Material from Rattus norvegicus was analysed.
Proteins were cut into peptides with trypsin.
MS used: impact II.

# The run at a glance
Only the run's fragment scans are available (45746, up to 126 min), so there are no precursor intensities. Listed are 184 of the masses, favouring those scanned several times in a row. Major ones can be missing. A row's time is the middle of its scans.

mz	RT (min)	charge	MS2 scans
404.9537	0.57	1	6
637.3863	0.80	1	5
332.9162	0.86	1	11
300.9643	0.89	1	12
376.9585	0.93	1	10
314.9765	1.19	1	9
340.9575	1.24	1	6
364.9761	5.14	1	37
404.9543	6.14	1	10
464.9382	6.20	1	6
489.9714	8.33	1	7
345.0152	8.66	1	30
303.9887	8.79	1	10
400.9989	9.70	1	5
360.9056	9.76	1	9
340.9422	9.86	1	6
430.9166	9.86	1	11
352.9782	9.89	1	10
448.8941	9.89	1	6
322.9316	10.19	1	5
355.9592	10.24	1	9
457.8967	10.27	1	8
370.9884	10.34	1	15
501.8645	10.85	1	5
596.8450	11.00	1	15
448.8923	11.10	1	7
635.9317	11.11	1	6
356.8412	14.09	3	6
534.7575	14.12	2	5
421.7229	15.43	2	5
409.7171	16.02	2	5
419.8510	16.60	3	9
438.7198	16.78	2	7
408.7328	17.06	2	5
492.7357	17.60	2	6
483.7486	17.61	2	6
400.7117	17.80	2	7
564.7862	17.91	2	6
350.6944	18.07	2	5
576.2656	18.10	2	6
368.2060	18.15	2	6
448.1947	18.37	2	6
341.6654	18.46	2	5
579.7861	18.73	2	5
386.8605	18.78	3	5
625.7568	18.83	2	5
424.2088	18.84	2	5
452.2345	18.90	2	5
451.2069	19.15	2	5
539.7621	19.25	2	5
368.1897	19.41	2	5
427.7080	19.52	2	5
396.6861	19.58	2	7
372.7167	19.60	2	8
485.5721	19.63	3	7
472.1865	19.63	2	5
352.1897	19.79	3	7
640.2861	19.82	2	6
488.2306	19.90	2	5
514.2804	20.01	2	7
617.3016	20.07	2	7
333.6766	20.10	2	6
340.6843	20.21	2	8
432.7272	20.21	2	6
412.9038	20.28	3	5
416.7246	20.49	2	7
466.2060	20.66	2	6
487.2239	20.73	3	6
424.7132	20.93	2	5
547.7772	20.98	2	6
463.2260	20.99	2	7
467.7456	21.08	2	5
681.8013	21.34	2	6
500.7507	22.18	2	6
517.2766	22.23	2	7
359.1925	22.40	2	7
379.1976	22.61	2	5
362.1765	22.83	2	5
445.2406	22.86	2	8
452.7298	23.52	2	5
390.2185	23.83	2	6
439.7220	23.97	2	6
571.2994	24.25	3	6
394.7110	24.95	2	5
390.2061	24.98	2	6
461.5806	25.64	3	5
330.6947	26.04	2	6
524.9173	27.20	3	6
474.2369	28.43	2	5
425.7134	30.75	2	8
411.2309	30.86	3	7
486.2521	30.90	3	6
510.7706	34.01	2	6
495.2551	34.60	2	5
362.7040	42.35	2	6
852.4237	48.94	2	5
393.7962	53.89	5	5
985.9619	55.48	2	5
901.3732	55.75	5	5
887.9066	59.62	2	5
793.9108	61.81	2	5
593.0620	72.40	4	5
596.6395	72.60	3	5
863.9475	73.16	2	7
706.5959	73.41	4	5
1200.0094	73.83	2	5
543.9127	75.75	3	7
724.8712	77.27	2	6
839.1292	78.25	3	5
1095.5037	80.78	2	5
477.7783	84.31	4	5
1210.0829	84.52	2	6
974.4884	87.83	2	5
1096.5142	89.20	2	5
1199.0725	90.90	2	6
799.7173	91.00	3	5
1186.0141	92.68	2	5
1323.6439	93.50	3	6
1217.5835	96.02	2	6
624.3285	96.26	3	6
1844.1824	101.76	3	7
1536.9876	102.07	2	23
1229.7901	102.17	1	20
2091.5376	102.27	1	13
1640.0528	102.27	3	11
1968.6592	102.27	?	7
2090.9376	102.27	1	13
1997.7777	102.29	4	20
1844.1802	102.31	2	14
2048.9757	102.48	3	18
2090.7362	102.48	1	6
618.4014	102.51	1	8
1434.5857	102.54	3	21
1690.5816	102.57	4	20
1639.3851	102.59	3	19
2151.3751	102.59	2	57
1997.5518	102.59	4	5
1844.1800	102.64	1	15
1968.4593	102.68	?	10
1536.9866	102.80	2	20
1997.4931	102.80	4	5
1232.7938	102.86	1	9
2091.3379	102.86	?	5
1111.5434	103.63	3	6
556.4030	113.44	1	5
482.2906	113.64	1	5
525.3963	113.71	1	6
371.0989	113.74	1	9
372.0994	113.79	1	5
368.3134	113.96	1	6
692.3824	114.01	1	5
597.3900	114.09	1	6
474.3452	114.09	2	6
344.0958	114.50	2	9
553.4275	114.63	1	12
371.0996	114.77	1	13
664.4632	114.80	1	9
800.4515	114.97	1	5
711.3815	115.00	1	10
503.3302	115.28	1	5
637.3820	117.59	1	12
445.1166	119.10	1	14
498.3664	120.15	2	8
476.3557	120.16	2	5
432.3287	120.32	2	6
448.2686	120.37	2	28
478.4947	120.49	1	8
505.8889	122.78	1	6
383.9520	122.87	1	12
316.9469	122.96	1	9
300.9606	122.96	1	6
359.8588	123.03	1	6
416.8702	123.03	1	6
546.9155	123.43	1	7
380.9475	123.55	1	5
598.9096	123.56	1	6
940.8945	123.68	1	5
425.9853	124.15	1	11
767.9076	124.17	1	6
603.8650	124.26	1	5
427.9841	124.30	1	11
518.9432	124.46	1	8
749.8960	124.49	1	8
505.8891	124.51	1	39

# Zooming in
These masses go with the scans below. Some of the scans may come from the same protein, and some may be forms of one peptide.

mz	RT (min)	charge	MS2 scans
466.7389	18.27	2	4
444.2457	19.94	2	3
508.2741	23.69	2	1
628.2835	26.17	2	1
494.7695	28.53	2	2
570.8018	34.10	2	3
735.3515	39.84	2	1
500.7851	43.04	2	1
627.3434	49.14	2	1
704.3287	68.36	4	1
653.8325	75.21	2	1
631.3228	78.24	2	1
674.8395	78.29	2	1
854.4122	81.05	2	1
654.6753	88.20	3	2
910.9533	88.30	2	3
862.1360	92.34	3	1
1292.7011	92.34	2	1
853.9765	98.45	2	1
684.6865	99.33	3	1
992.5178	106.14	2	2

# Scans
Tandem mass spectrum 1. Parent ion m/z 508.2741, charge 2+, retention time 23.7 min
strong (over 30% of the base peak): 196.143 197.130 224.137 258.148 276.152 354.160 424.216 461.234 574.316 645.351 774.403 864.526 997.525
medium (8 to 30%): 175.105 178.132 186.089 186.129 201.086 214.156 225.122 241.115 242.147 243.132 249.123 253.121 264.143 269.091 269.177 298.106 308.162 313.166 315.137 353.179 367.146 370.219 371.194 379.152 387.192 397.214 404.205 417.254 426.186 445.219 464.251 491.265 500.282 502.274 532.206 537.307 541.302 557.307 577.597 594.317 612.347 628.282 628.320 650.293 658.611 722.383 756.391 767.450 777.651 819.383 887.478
Best candidate: QLEALGQEK
Probability: 0.99
Peak identities:
276.152  y2
404.205  y3
461.234  y4
574.316  y5
645.351  y6
774.403  y7
887.478  y8
242.147  b2
371.194  b3
612.347  b6
258.148  y2-H2O
387.192  y3-NH3
628.320  y6-NH3
756.391  y7-H2O
224.137  b2-H2O
225.122  b2-NH3
353.179  b3-H2O
354.160  b3-NH3
424.216  b4-H2O
537.307  b5-H2O
594.317  b6-H2O
722.383  b7-H2O
214.156  a2
201.086  int EA
243.132  int LE

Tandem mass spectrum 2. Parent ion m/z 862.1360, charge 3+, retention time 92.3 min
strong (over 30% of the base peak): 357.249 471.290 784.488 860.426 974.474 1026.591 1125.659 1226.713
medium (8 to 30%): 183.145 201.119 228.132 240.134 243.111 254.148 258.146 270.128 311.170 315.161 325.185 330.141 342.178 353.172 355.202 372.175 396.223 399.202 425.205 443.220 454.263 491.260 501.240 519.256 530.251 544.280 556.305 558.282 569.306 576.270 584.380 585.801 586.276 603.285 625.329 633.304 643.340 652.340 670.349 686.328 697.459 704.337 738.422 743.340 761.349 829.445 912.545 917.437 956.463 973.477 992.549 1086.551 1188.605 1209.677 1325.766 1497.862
Best candidate: GSLGGFGGAGVGGITAVTVNQSLLNPLK
Probability: 0.99
Peak identities:
357.249  y3
471.290  y4
584.380  y5
697.459  y6
784.488  y7
912.545  y8
1026.591  y9
1125.659  y10
1226.713  y11
1325.766  y12
1497.862  y14
258.146  b3
315.161  b4
519.256  b6
576.270  b7
633.304  b8
704.337  b9
761.349  b10
860.426  b11
917.437  b12
974.474  b13
1188.605  b15
454.263  y4-NH3
1209.677  y11-NH3
240.134  b3-H2O
501.240  b6-H2O
686.328  b9-H2O
743.340  b10-H2O
956.463  b13-H2O
491.260  a6
228.132  int LN
243.111  int NQ
325.185  int LNP
330.141  int NQS
342.178  int VNQ

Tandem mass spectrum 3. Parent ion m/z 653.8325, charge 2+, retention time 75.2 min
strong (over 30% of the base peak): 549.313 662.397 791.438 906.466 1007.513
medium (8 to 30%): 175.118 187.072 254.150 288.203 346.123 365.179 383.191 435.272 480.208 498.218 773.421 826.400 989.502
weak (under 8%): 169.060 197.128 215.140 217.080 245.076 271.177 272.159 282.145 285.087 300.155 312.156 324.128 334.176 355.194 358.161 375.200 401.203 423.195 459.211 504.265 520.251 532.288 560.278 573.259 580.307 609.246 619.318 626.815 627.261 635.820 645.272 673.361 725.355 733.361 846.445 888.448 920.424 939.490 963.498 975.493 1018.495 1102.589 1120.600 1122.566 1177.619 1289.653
Best candidate: EGLTDEINFLR
Probability: 0.99
Peak identities:
175.118  y1
288.203  y2
435.272  y3
549.313  y4
662.397  y5
791.438  y6
906.466  y7
1007.513  y8
504.265  y8²⁺
1120.600  y9
1177.619  y10
187.072  b2
300.155  b3
401.203  b4
645.272  b6
271.177  y2-NH3
532.288  y4-NH3
888.448  y7-H2O
989.502  y8-H2O
1102.589  y9-H2O
580.307  y10-H2O²⁺
169.060  b2-H2O
282.145  b3-H2O
383.191  b4-H2O
498.218  b5-H2O
627.261  b6-H2O
272.159  a3
197.128  int LT-H2O
215.140  int LT
217.080  int TD
245.076  int DE
346.123  int TDE
358.161  int DEI
375.200  int INF
459.211  int LTDE

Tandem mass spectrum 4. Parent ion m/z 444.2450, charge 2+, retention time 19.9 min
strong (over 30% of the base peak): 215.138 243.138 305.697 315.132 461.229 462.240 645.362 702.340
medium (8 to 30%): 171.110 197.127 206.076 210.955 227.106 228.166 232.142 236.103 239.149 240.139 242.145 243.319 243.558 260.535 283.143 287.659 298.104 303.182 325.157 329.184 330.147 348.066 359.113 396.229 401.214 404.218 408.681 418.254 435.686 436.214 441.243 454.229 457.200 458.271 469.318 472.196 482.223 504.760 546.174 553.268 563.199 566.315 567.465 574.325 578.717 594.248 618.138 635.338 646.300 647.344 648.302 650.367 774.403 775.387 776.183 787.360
Relative to scan 1, the neutral mass is about 128.06 Da lighter. The peaks in common include that scan's y4, y5, y6 and y7. Shifted by that mass: scan 1's b3 to 243.138 (b2 here).
Best candidate: LEALGQEK
Probability: 0.95
Peak identities:
404.218  y3
461.229  y4
574.325  y5
287.659  y5²⁺
645.362  y6
774.403  y7
243.138  b2
215.138  a2
315.132  int GQE

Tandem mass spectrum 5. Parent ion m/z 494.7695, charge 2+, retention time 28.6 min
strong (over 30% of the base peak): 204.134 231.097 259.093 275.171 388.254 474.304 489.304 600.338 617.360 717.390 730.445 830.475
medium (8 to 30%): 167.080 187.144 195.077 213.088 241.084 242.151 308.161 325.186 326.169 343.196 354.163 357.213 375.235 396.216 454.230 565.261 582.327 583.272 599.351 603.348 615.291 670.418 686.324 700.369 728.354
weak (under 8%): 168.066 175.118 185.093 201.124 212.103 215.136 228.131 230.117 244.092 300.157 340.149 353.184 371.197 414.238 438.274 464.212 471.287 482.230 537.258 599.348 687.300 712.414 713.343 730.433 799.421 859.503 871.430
Best candidate: EELQTLAGK
Probability: 0.99
Peak identities:
204.134  y2
275.171  y3
388.254  y4
489.304  y5
617.360  y6
730.445  y7
259.093  b2
471.287  y5-H2O
599.351  y6-H2O
600.338  y6-NH3
357.213  y7-NH3²⁺
241.084  b2-H2O
354.163  b3-H2O
482.230  b4-H2O
583.272  b5-H2O
231.097  a2
242.151  int LQ
325.186  int LQT-H2O
343.196  int LQT

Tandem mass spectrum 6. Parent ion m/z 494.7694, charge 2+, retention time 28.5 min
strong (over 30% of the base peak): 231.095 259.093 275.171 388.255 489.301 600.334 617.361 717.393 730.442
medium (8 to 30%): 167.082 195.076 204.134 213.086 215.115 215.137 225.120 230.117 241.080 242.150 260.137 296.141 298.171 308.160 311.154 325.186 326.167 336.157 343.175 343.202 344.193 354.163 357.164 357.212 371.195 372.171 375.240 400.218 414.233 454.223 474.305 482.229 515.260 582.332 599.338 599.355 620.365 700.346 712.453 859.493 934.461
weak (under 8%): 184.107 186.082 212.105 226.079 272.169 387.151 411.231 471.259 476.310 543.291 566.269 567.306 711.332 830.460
The same precursor as scan 5 and at about the same time. The peaks in common include scan 5's b2, y2, y3, y4, y5, y6 and y7.
Best candidate: EELQTLAGK
Probability: 0.99
Peak identities:
204.134  y2
275.171  y3
388.255  y4
489.301  y5
617.361  y6
730.442  y7
859.493  y8
259.093  b2
372.171  b3
599.355  y6-H2O
600.334  y6-NH3
357.212  y7-NH3²⁺
241.080  b2-H2O
354.163  b3-H2O
482.229  b4-H2O
231.095  a2
215.137  int TL
242.150  int LQ
414.233  int QTLA

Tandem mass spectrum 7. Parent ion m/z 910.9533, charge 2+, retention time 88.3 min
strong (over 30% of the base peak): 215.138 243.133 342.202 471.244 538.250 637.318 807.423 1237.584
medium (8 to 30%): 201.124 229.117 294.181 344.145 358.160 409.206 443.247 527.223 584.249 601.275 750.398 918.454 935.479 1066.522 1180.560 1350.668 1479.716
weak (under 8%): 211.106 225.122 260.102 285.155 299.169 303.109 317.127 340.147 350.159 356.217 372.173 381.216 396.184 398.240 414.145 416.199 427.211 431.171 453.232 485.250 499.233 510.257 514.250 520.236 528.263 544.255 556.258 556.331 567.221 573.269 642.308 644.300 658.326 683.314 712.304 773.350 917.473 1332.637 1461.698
Best candidate: LEVELGNMQGLVEDFK
Probability: 0.99
Peak identities:
294.181  y2
409.206  y3
538.250  y4
637.318  y5
750.398  y6
807.423  y7
935.479  y8
1066.522  y9
1180.560  y10
1237.584  y11
1350.668  y12
1479.716  y13
243.133  b2
342.202  b3
471.244  b4
520.236  y4-H2O
917.473  y8-H2O
918.454  y8-NH3
1461.698  y13-H2O
225.122  b2-H2O
453.232  b4-H2O
215.138  a2
443.247  a4
201.124  int EV-CO
211.106  int EV-H2O
229.117  int EV
285.155  int LGN
299.169  int QGL
303.109  int GNM
317.127  int MQG
344.145  int VED
358.160  int EVE
398.240  int QGLV
416.199  int LGNM
431.171  int GNMQ

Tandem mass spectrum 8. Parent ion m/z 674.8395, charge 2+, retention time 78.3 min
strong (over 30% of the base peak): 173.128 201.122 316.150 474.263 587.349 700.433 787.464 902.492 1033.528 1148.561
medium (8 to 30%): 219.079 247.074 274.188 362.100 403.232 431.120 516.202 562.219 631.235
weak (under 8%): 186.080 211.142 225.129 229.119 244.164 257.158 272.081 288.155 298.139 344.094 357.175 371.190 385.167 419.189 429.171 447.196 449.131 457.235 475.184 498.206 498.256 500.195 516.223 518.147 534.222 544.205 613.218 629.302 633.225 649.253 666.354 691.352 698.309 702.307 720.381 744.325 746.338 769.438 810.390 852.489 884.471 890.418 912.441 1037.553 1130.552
Best candidate: SLDMDSIIAEVR
Probability: 0.99
Peak identities:
274.188  y2
403.232  y3
474.263  y4
587.349  y5
700.433  y6
787.464  y7
902.492  y8
1033.528  y9
1148.561  y10
201.122  b2
316.150  b3
447.196  b4
562.219  b5
649.253  b6
257.158  y2-NH3
457.235  y4-NH3
884.471  y8-H2O
1130.552  y10-H2O
298.139  b3-H2O
544.205  b5-H2O
631.235  b6-H2O
744.325  b7-H2O
173.128  a2
288.155  a3
534.222  a5
219.079  int DM-CO
229.119  int LD
247.074  int DM
362.100  int DMD
449.131  int DMDS
475.184  int LDMD

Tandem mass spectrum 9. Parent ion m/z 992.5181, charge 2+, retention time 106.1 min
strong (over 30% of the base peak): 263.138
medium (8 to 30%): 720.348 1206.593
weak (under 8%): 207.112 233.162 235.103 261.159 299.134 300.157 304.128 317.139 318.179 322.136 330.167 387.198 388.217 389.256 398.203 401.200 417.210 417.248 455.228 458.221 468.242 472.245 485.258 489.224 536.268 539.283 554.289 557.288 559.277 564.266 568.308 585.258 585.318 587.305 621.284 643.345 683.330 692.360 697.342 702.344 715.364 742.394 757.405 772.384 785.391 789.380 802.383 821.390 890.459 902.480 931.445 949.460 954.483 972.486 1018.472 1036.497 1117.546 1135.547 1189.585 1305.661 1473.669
Best candidate: YASLEGVTQSVAVFLGVPF
Probability: 0.99
Peak identities:
263.138  y2
235.103  b2
322.136  b3
564.266  b5
621.284  b6
720.348  b7
821.390  b8
949.460  b9
1036.497  b10
1135.547  b11
1206.593  b12
1305.661  b13
304.128  b3-H2O
417.210  b4-H2O
702.344  b7-H2O
931.445  b9-H2O
1018.472  b10-H2O
1117.546  b11-H2O
1189.585  b12-NH3
207.112  a2
536.268  a5
692.360  a7
233.162  int FL-CO
261.159  int FL
318.179  int AVF
401.200  int ASLE
417.248  int VAVF

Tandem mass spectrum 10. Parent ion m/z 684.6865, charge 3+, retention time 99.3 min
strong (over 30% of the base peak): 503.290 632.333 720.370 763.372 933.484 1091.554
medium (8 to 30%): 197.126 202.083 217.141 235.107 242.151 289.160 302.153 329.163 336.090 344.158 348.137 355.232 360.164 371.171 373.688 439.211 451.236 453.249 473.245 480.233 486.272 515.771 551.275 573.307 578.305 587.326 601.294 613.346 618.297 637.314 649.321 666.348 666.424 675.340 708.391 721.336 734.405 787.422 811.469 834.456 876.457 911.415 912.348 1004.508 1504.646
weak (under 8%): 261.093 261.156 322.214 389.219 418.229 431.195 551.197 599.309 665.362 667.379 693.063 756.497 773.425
Best candidate: FSMLVAAIQSAGLMETLNR
Probability: 0.99
Peak identities:
289.160  y2
503.290  y4
632.333  y5
763.372  y6
876.457  y7
933.484  y8
1004.508  y9
1091.554  y10
787.422  y15²⁺
235.107  b2
578.305  b5
720.370  b7
486.272  y4-NH3
601.294  y11-H2O²⁺
348.137  b3-H2O
242.151  int IQ
302.153  int GLM
344.158  int QSAG
355.232  int LVAA
431.195  int GLME

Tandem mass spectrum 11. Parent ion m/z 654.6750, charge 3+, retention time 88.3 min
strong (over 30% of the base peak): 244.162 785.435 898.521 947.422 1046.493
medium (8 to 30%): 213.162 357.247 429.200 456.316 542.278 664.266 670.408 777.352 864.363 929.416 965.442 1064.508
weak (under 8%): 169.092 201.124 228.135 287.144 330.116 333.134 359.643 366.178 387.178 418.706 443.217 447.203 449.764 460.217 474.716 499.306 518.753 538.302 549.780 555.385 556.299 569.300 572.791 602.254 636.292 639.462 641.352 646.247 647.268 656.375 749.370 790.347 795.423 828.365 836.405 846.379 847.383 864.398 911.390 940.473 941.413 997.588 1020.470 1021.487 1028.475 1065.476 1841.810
Best candidate: ESYHFLSTVIDDVVLPK
Probability: 0.99
Peak identities:
244.162  y2
357.247  y3
456.316  y4
555.385  y5
670.408  y6
785.435  y7
898.521  y8
449.764  y8²⁺
997.588  y9
499.306  y9²⁺
664.266  b5
777.352  b6
864.398  b7
965.442  b8
1064.508  b9
846.379  b7-H2O
947.422  b8-H2O
1046.493  b9-H2O
201.124  int LS

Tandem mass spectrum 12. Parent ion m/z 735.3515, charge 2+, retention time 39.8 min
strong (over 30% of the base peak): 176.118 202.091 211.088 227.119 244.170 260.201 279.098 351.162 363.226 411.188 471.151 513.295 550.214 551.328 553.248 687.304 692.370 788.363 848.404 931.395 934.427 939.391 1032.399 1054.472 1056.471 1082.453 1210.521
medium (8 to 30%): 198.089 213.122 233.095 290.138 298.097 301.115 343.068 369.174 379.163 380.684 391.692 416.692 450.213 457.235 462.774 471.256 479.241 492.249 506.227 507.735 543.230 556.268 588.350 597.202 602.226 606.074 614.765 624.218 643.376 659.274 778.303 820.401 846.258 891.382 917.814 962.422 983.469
Best candidate: no peptide assigned

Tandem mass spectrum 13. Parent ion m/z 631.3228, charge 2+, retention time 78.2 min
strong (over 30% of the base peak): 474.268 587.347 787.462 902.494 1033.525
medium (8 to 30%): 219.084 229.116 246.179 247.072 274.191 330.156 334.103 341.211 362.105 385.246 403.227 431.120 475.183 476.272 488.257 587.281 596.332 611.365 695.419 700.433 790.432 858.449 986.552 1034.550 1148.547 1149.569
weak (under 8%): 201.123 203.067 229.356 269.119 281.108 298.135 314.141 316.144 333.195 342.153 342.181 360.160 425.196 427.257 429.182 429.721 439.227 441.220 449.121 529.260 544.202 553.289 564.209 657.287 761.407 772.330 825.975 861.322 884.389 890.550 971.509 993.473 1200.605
Relative to scan 8, this peptide measures about 87.03 Da lighter. Recurring here: that scan's y3, y4, y5, y6, y7, y8, y9 and y10. Moved by the same mass: that scan's b3 to 229.116 (b2 here), b4 to 360.160 (b3 here), b5 to 475.183 (b4 here).
Best candidate: LDMDSIIAEVR
Probability: 0.99
Peak identities:
274.191  y2
403.227  y3
474.268  y4
587.347  y5
700.433  y6
787.462  y7
902.494  y8
1033.525  y9
1148.547  y10
229.116  b2
360.160  b3
475.183  b4
342.153  b3-H2O
544.202  b5-H2O
657.287  b6-H2O
201.123  a2
247.072  int DM
334.103  int MDS
385.246  int SIIA

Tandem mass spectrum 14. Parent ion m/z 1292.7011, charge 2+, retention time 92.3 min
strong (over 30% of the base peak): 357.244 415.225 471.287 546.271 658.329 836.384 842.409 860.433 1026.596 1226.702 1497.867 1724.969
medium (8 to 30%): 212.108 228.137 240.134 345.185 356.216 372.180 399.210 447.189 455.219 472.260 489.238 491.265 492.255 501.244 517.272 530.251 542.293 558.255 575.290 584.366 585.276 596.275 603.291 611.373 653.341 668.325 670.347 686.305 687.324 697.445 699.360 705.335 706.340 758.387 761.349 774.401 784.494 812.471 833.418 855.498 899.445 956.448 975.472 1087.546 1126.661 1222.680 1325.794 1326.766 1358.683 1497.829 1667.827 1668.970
Same neutral mass as scan 2, in a different charge state and at about the same time. Recurring here: that scan's y4, y5, y6, y7, y9, y11, y12 and y14.
Best candidate: GSLGGFGGAGVGGITAVTVNQSLLNPLK
Probability: 0.90
Peak identities:
357.244  y3
471.287  y4
584.366  y5
697.445  y6
784.494  y7
1026.596  y9
1226.702  y11
1325.794  y12
1497.867  y14
1724.969  y17
372.180  b5
761.349  b10
860.433  b11
1087.546  b14
1358.683  b17
240.134  b3-H2O
501.244  b6-H2O
558.255  b7-H2O
842.409  b11-H2O
899.445  b12-H2O
956.448  b13-H2O

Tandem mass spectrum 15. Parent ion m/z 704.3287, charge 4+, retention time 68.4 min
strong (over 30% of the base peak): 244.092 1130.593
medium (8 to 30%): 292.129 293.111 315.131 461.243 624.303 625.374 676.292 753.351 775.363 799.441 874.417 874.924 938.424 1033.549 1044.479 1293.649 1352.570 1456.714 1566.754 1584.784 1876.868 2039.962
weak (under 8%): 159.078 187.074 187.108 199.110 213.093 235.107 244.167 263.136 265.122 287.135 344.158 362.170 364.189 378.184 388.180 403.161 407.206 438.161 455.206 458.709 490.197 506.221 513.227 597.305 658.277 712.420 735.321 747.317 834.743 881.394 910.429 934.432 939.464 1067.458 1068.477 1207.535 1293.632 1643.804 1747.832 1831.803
Best candidate: DAGAPTYVYEYQYYPSFSSPQRPK
Probability: 0.99
Peak identities:
244.167  y2
625.374  y5
712.420  y6
799.441  y7
1033.549  y9
1130.593  y10
1293.649  y11
1456.714  y12
1584.784  y13
1747.832  y14
874.417  y14²⁺
1876.868  y15
2039.962  y16
187.074  b2
244.092  b3
315.131  b4
513.227  b6
676.292  b7
775.363  b8
938.424  b9
1067.458  b10
1566.754  y13-H2O
658.277  b7-H2O
159.078  a2
287.135  a4
910.429  a9
235.107  int SF
263.136  int YV
292.129  int YQ
293.111  int YE
344.158  int PTY-H2O
362.170  int PTY
506.221  int PSFSS
624.303  int PTYVY
874.924  y14²⁺ iso1

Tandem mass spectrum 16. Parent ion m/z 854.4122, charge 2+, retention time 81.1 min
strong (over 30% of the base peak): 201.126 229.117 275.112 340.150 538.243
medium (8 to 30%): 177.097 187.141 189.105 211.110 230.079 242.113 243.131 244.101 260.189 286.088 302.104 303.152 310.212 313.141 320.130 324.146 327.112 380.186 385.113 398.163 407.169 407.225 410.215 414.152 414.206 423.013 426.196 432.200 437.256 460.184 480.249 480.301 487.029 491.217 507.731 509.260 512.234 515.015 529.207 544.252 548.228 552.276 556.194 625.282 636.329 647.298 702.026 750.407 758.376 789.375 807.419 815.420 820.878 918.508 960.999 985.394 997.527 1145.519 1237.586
Relative to scan 7, the neutral mass is about 113.08 Da lighter. Recurring here: scan 7's y4, y6, y7 and y11. Moved by the same mass: scan 7's b3 to 229.117 (b2 here).
Best candidate: EVELGNMQGLVEDFK
Probability: 0.75
Peak identities:
538.243  y4
750.407  y6
807.419  y7
1237.586  y11
229.117  b2
211.110  b2-H2O
340.150  b3-H2O
625.282  b6-NH3
201.126  a2

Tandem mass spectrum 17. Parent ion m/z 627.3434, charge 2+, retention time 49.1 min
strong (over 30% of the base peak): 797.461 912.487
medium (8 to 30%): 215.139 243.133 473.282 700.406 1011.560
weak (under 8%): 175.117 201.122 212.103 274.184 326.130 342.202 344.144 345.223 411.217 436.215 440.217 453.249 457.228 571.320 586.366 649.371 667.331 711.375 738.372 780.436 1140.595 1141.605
Best candidate: LEVDPNIQAVR
Probability: 0.99
Peak identities:
175.117  y1
274.184  y2
345.223  y3
473.282  y4
586.366  y5
700.406  y6
797.461  y7
912.487  y8
1011.560  y9
1140.595  y10
243.133  b2
342.202  b3
457.228  b4
780.436  y7-NH3
215.139  a2
212.103  int PN
344.144  int EVD
1141.605  y10 iso1

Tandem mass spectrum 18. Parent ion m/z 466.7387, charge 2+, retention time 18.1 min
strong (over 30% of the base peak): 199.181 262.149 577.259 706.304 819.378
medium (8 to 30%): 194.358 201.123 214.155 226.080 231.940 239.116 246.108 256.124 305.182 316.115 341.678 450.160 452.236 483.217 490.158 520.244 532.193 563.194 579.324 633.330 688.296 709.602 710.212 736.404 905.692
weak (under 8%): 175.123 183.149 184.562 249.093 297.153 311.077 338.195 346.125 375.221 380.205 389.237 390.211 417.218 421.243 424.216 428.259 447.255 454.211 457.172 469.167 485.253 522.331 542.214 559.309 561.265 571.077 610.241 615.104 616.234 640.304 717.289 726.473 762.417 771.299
Best candidate: LLEGEESR
Probability: 0.85
Peak identities:
262.149  y2
520.244  y4
577.259  y5
706.304  y6
819.378  y7
688.296  y6-H2O
199.181  a2
316.115  int EGE
346.125  int EES

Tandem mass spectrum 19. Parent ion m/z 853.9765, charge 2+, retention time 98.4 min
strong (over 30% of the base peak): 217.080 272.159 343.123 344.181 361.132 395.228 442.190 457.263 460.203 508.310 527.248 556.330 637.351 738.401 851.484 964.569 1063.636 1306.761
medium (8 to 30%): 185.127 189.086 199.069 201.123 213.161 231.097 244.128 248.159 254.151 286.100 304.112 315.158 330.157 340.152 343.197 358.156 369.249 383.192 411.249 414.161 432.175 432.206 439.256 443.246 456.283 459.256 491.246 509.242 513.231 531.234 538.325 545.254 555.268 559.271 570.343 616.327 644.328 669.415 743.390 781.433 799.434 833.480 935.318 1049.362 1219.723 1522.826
Best candidate: AISESGVVLITELFTK
Probability: 0.99
Peak identities:
248.159  y2
395.228  y3
508.310  y4
637.351  y5
738.401  y6
851.484  y7
964.569  y8
1063.636  y9
1219.723  y11
1306.761  y12
1522.826  y14
185.127  b2
272.159  b3
545.254  b6
644.328  b7
743.390  b8
833.480  y7-H2O
254.151  b3-H2O
383.192  b4-H2O
527.248  b6-H2O
616.327  a7
189.086  int SE-CO
199.069  int SE-H2O
201.123  int IS
213.161  int VL
217.080  int SE
231.097  int TE
244.128  int SGV
286.100  int SES-H2O
304.112  int SES
343.197  int SGVV
344.181  int ITE
361.132  int SESG
369.249  int GVVL
457.263  int LITE
491.246  int TELF

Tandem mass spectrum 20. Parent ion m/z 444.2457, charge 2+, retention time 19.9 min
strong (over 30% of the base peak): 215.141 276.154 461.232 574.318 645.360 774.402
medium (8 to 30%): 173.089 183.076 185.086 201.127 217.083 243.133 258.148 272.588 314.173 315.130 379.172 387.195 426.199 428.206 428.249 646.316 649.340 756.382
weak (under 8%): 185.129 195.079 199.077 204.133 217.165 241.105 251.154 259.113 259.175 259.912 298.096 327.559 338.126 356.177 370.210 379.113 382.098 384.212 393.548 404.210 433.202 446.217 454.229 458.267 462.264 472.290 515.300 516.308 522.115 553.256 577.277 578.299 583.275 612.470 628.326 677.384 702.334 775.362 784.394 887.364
The same precursor as scan 4 and at about the same time. The peaks in common include that scan's b2, y3, y4, y5, y6 and y7.
Best candidate: LEALGQEK
Probability: 0.99
Peak identities:
276.154  y2
404.210  y3
461.232  y4
574.318  y5
645.360  y6
774.402  y7
243.133  b2
314.173  b3
258.148  y2-H2O
387.195  y3-NH3
628.326  y6-NH3
756.382  y7-H2O
215.141  a2
185.129  int AL
315.130  int GQE

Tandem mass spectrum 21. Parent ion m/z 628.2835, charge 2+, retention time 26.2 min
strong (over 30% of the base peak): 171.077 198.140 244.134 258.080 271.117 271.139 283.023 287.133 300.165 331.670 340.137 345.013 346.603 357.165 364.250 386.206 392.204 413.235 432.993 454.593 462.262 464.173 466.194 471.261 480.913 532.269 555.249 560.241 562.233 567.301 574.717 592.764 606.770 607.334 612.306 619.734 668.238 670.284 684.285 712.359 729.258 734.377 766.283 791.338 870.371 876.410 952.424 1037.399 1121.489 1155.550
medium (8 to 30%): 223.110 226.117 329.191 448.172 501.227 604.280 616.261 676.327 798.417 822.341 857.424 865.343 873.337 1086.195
Best candidate: K[Carbamyl]DVDEAYMNK
Probability: 0.80
Competing matches: [Carbamyl]-KDVDEAYMNK - 0.05
Peak identities for the leading candidate:
392.204  y3
555.249  y4
870.371  y7
287.133  b2
386.206  b3
501.227  b4
244.134  y2-NH3
952.424  y8-NH3
684.285  b6-NH3

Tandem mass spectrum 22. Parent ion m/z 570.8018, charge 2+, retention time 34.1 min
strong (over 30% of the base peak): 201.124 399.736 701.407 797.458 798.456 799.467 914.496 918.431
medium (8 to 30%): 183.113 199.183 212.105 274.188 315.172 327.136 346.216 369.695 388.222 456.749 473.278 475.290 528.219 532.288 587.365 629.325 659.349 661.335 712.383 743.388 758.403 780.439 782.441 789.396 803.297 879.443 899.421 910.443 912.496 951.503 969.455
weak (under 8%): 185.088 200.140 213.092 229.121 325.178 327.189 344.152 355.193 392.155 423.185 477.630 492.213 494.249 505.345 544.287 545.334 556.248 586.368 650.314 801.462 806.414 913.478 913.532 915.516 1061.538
Relative to scan 17, this peptide measures about 113.08 Da lighter. Recurring here: scan 17's y2, y4, y5, y7 and y8. Moved by the same mass: that scan's b3 to 229.121 (b2 here), b4 to 344.152 (b3 here).
Best candidate: EVDPNIQAVR
Probability: 0.98
Peak identities:
274.188  y2
473.278  y4
586.368  y5
797.458  y7
912.496  y8
456.749  y8²⁺
229.121  b2
344.152  b3
780.439  y7-NH3
423.185  b4-H2O
650.314  b6-H2O
201.124  a2

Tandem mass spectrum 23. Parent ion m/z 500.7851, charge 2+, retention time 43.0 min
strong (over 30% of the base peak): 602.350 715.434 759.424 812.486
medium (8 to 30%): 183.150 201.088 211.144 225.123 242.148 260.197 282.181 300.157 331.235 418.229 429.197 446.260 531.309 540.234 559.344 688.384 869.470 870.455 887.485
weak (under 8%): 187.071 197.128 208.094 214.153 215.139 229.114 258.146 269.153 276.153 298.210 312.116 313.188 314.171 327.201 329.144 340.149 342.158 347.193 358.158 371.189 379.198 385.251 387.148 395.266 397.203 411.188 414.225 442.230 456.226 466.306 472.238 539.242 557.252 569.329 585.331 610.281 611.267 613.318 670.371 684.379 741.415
Best candidate: LQAEIDALK
Probability: 0.65
Competing matches: LQAEIEGLK - 0.30
Peak identities for the leading candidate:
260.197  y2
331.235  y3
446.260  y4
559.344  y5
688.384  y6
759.424  y7
887.485  y8
242.148  b2
313.188  b3
442.230  b4
670.371  y6-H2O
741.415  y7-H2O
869.470  y8-H2O
870.455  y8-NH3
225.123  b2-NH3
214.153  a2
187.071  int DA
201.088  int AE
300.157  int IDA
314.171  int AEI
329.144  int QAE
340.149  int EID-H2O
358.158  int EID
429.197  int AEID

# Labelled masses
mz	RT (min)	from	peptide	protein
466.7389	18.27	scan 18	LLEGEESR	Krt8 (or a close relative)
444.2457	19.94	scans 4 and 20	LEALGQEK	Krt8 (or a close relative)
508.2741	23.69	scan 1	QLEALGQEK	Krt8 (or a close relative)
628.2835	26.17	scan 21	K[Carbamyl]DVDEAYMNK (site uncertain)	Krt8 (or a close relative)
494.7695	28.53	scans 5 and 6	EELQTLAGK	Krt8 (or a close relative)
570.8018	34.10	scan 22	EVDPNIQAVR	Krt8 (or a close relative)
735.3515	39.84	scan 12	unassigned	-
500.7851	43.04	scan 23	LQAEIDALK (uncertain)	Krt8 (or a close relative), if the peptide is right
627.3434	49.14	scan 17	LEVDPNIQAVR	Krt8 (or a close relative)
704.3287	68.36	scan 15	DAGAPTYVYEYQYYPSFSSPQRPK	Liver carboxylesterase B-1 (Q63010)
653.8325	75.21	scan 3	EGLTDEINFLR	Krt8 (or a close relative)
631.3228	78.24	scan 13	LDMDSIIAEVR	Krt8 (or a close relative)
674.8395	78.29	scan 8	SLDMDSIIAEVR	Krt8 (or a close relative)
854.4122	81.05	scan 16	EVELGNMQGLVEDFK (uncertain)	Krt8 (or a close relative), if the peptide is right
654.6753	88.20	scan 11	ESYHFLSTVIDDVVLPK	Liver carboxylesterase B-1 (Q63010)
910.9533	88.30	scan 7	LEVELGNMQGLVEDFK	Krt8 (or a close relative)
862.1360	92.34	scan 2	GSLGGFGGAGVGGITAVTVNQSLLNPLK	Krt8 (or a close relative)
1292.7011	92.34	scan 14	GSLGGFGGAGVGGITAVTVNQSLLNPLK	Krt8 (or a close relative)
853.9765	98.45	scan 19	AISESGVVLITELFTK	Liver carboxylesterase B-1 (Q63010)
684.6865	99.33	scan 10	FSMLVAAIQSAGLMETLNR	Tgfbi
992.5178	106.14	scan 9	YASLEGVTQSVAVFLGVPF	Liver carboxylesterase B-1 (Q63010)

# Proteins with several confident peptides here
- Scans 1, 2, 3, 4, 5, 6, 7, 8, 13, 14, 17, 18, 20, 21 and 22: 12 peptides of Keratin, type II cytoskeletal 8 (Krt8, Q10758). These scans cover residues 50-88, 150-158, 161-176, 198-207, 215-225, 253-264, 287-295 and 394-401 of its 483 residues. 1 of the peptides could also come from a close relative. Scans 16 and 23 may belong here too.
- Scans 9, 11, 15 and 19: 4 peptides of Liver carboxylesterase B-1 (Q63010). These scans cover residues 37-55, 243-258, 313-329 and 437-460 of its 561 residues.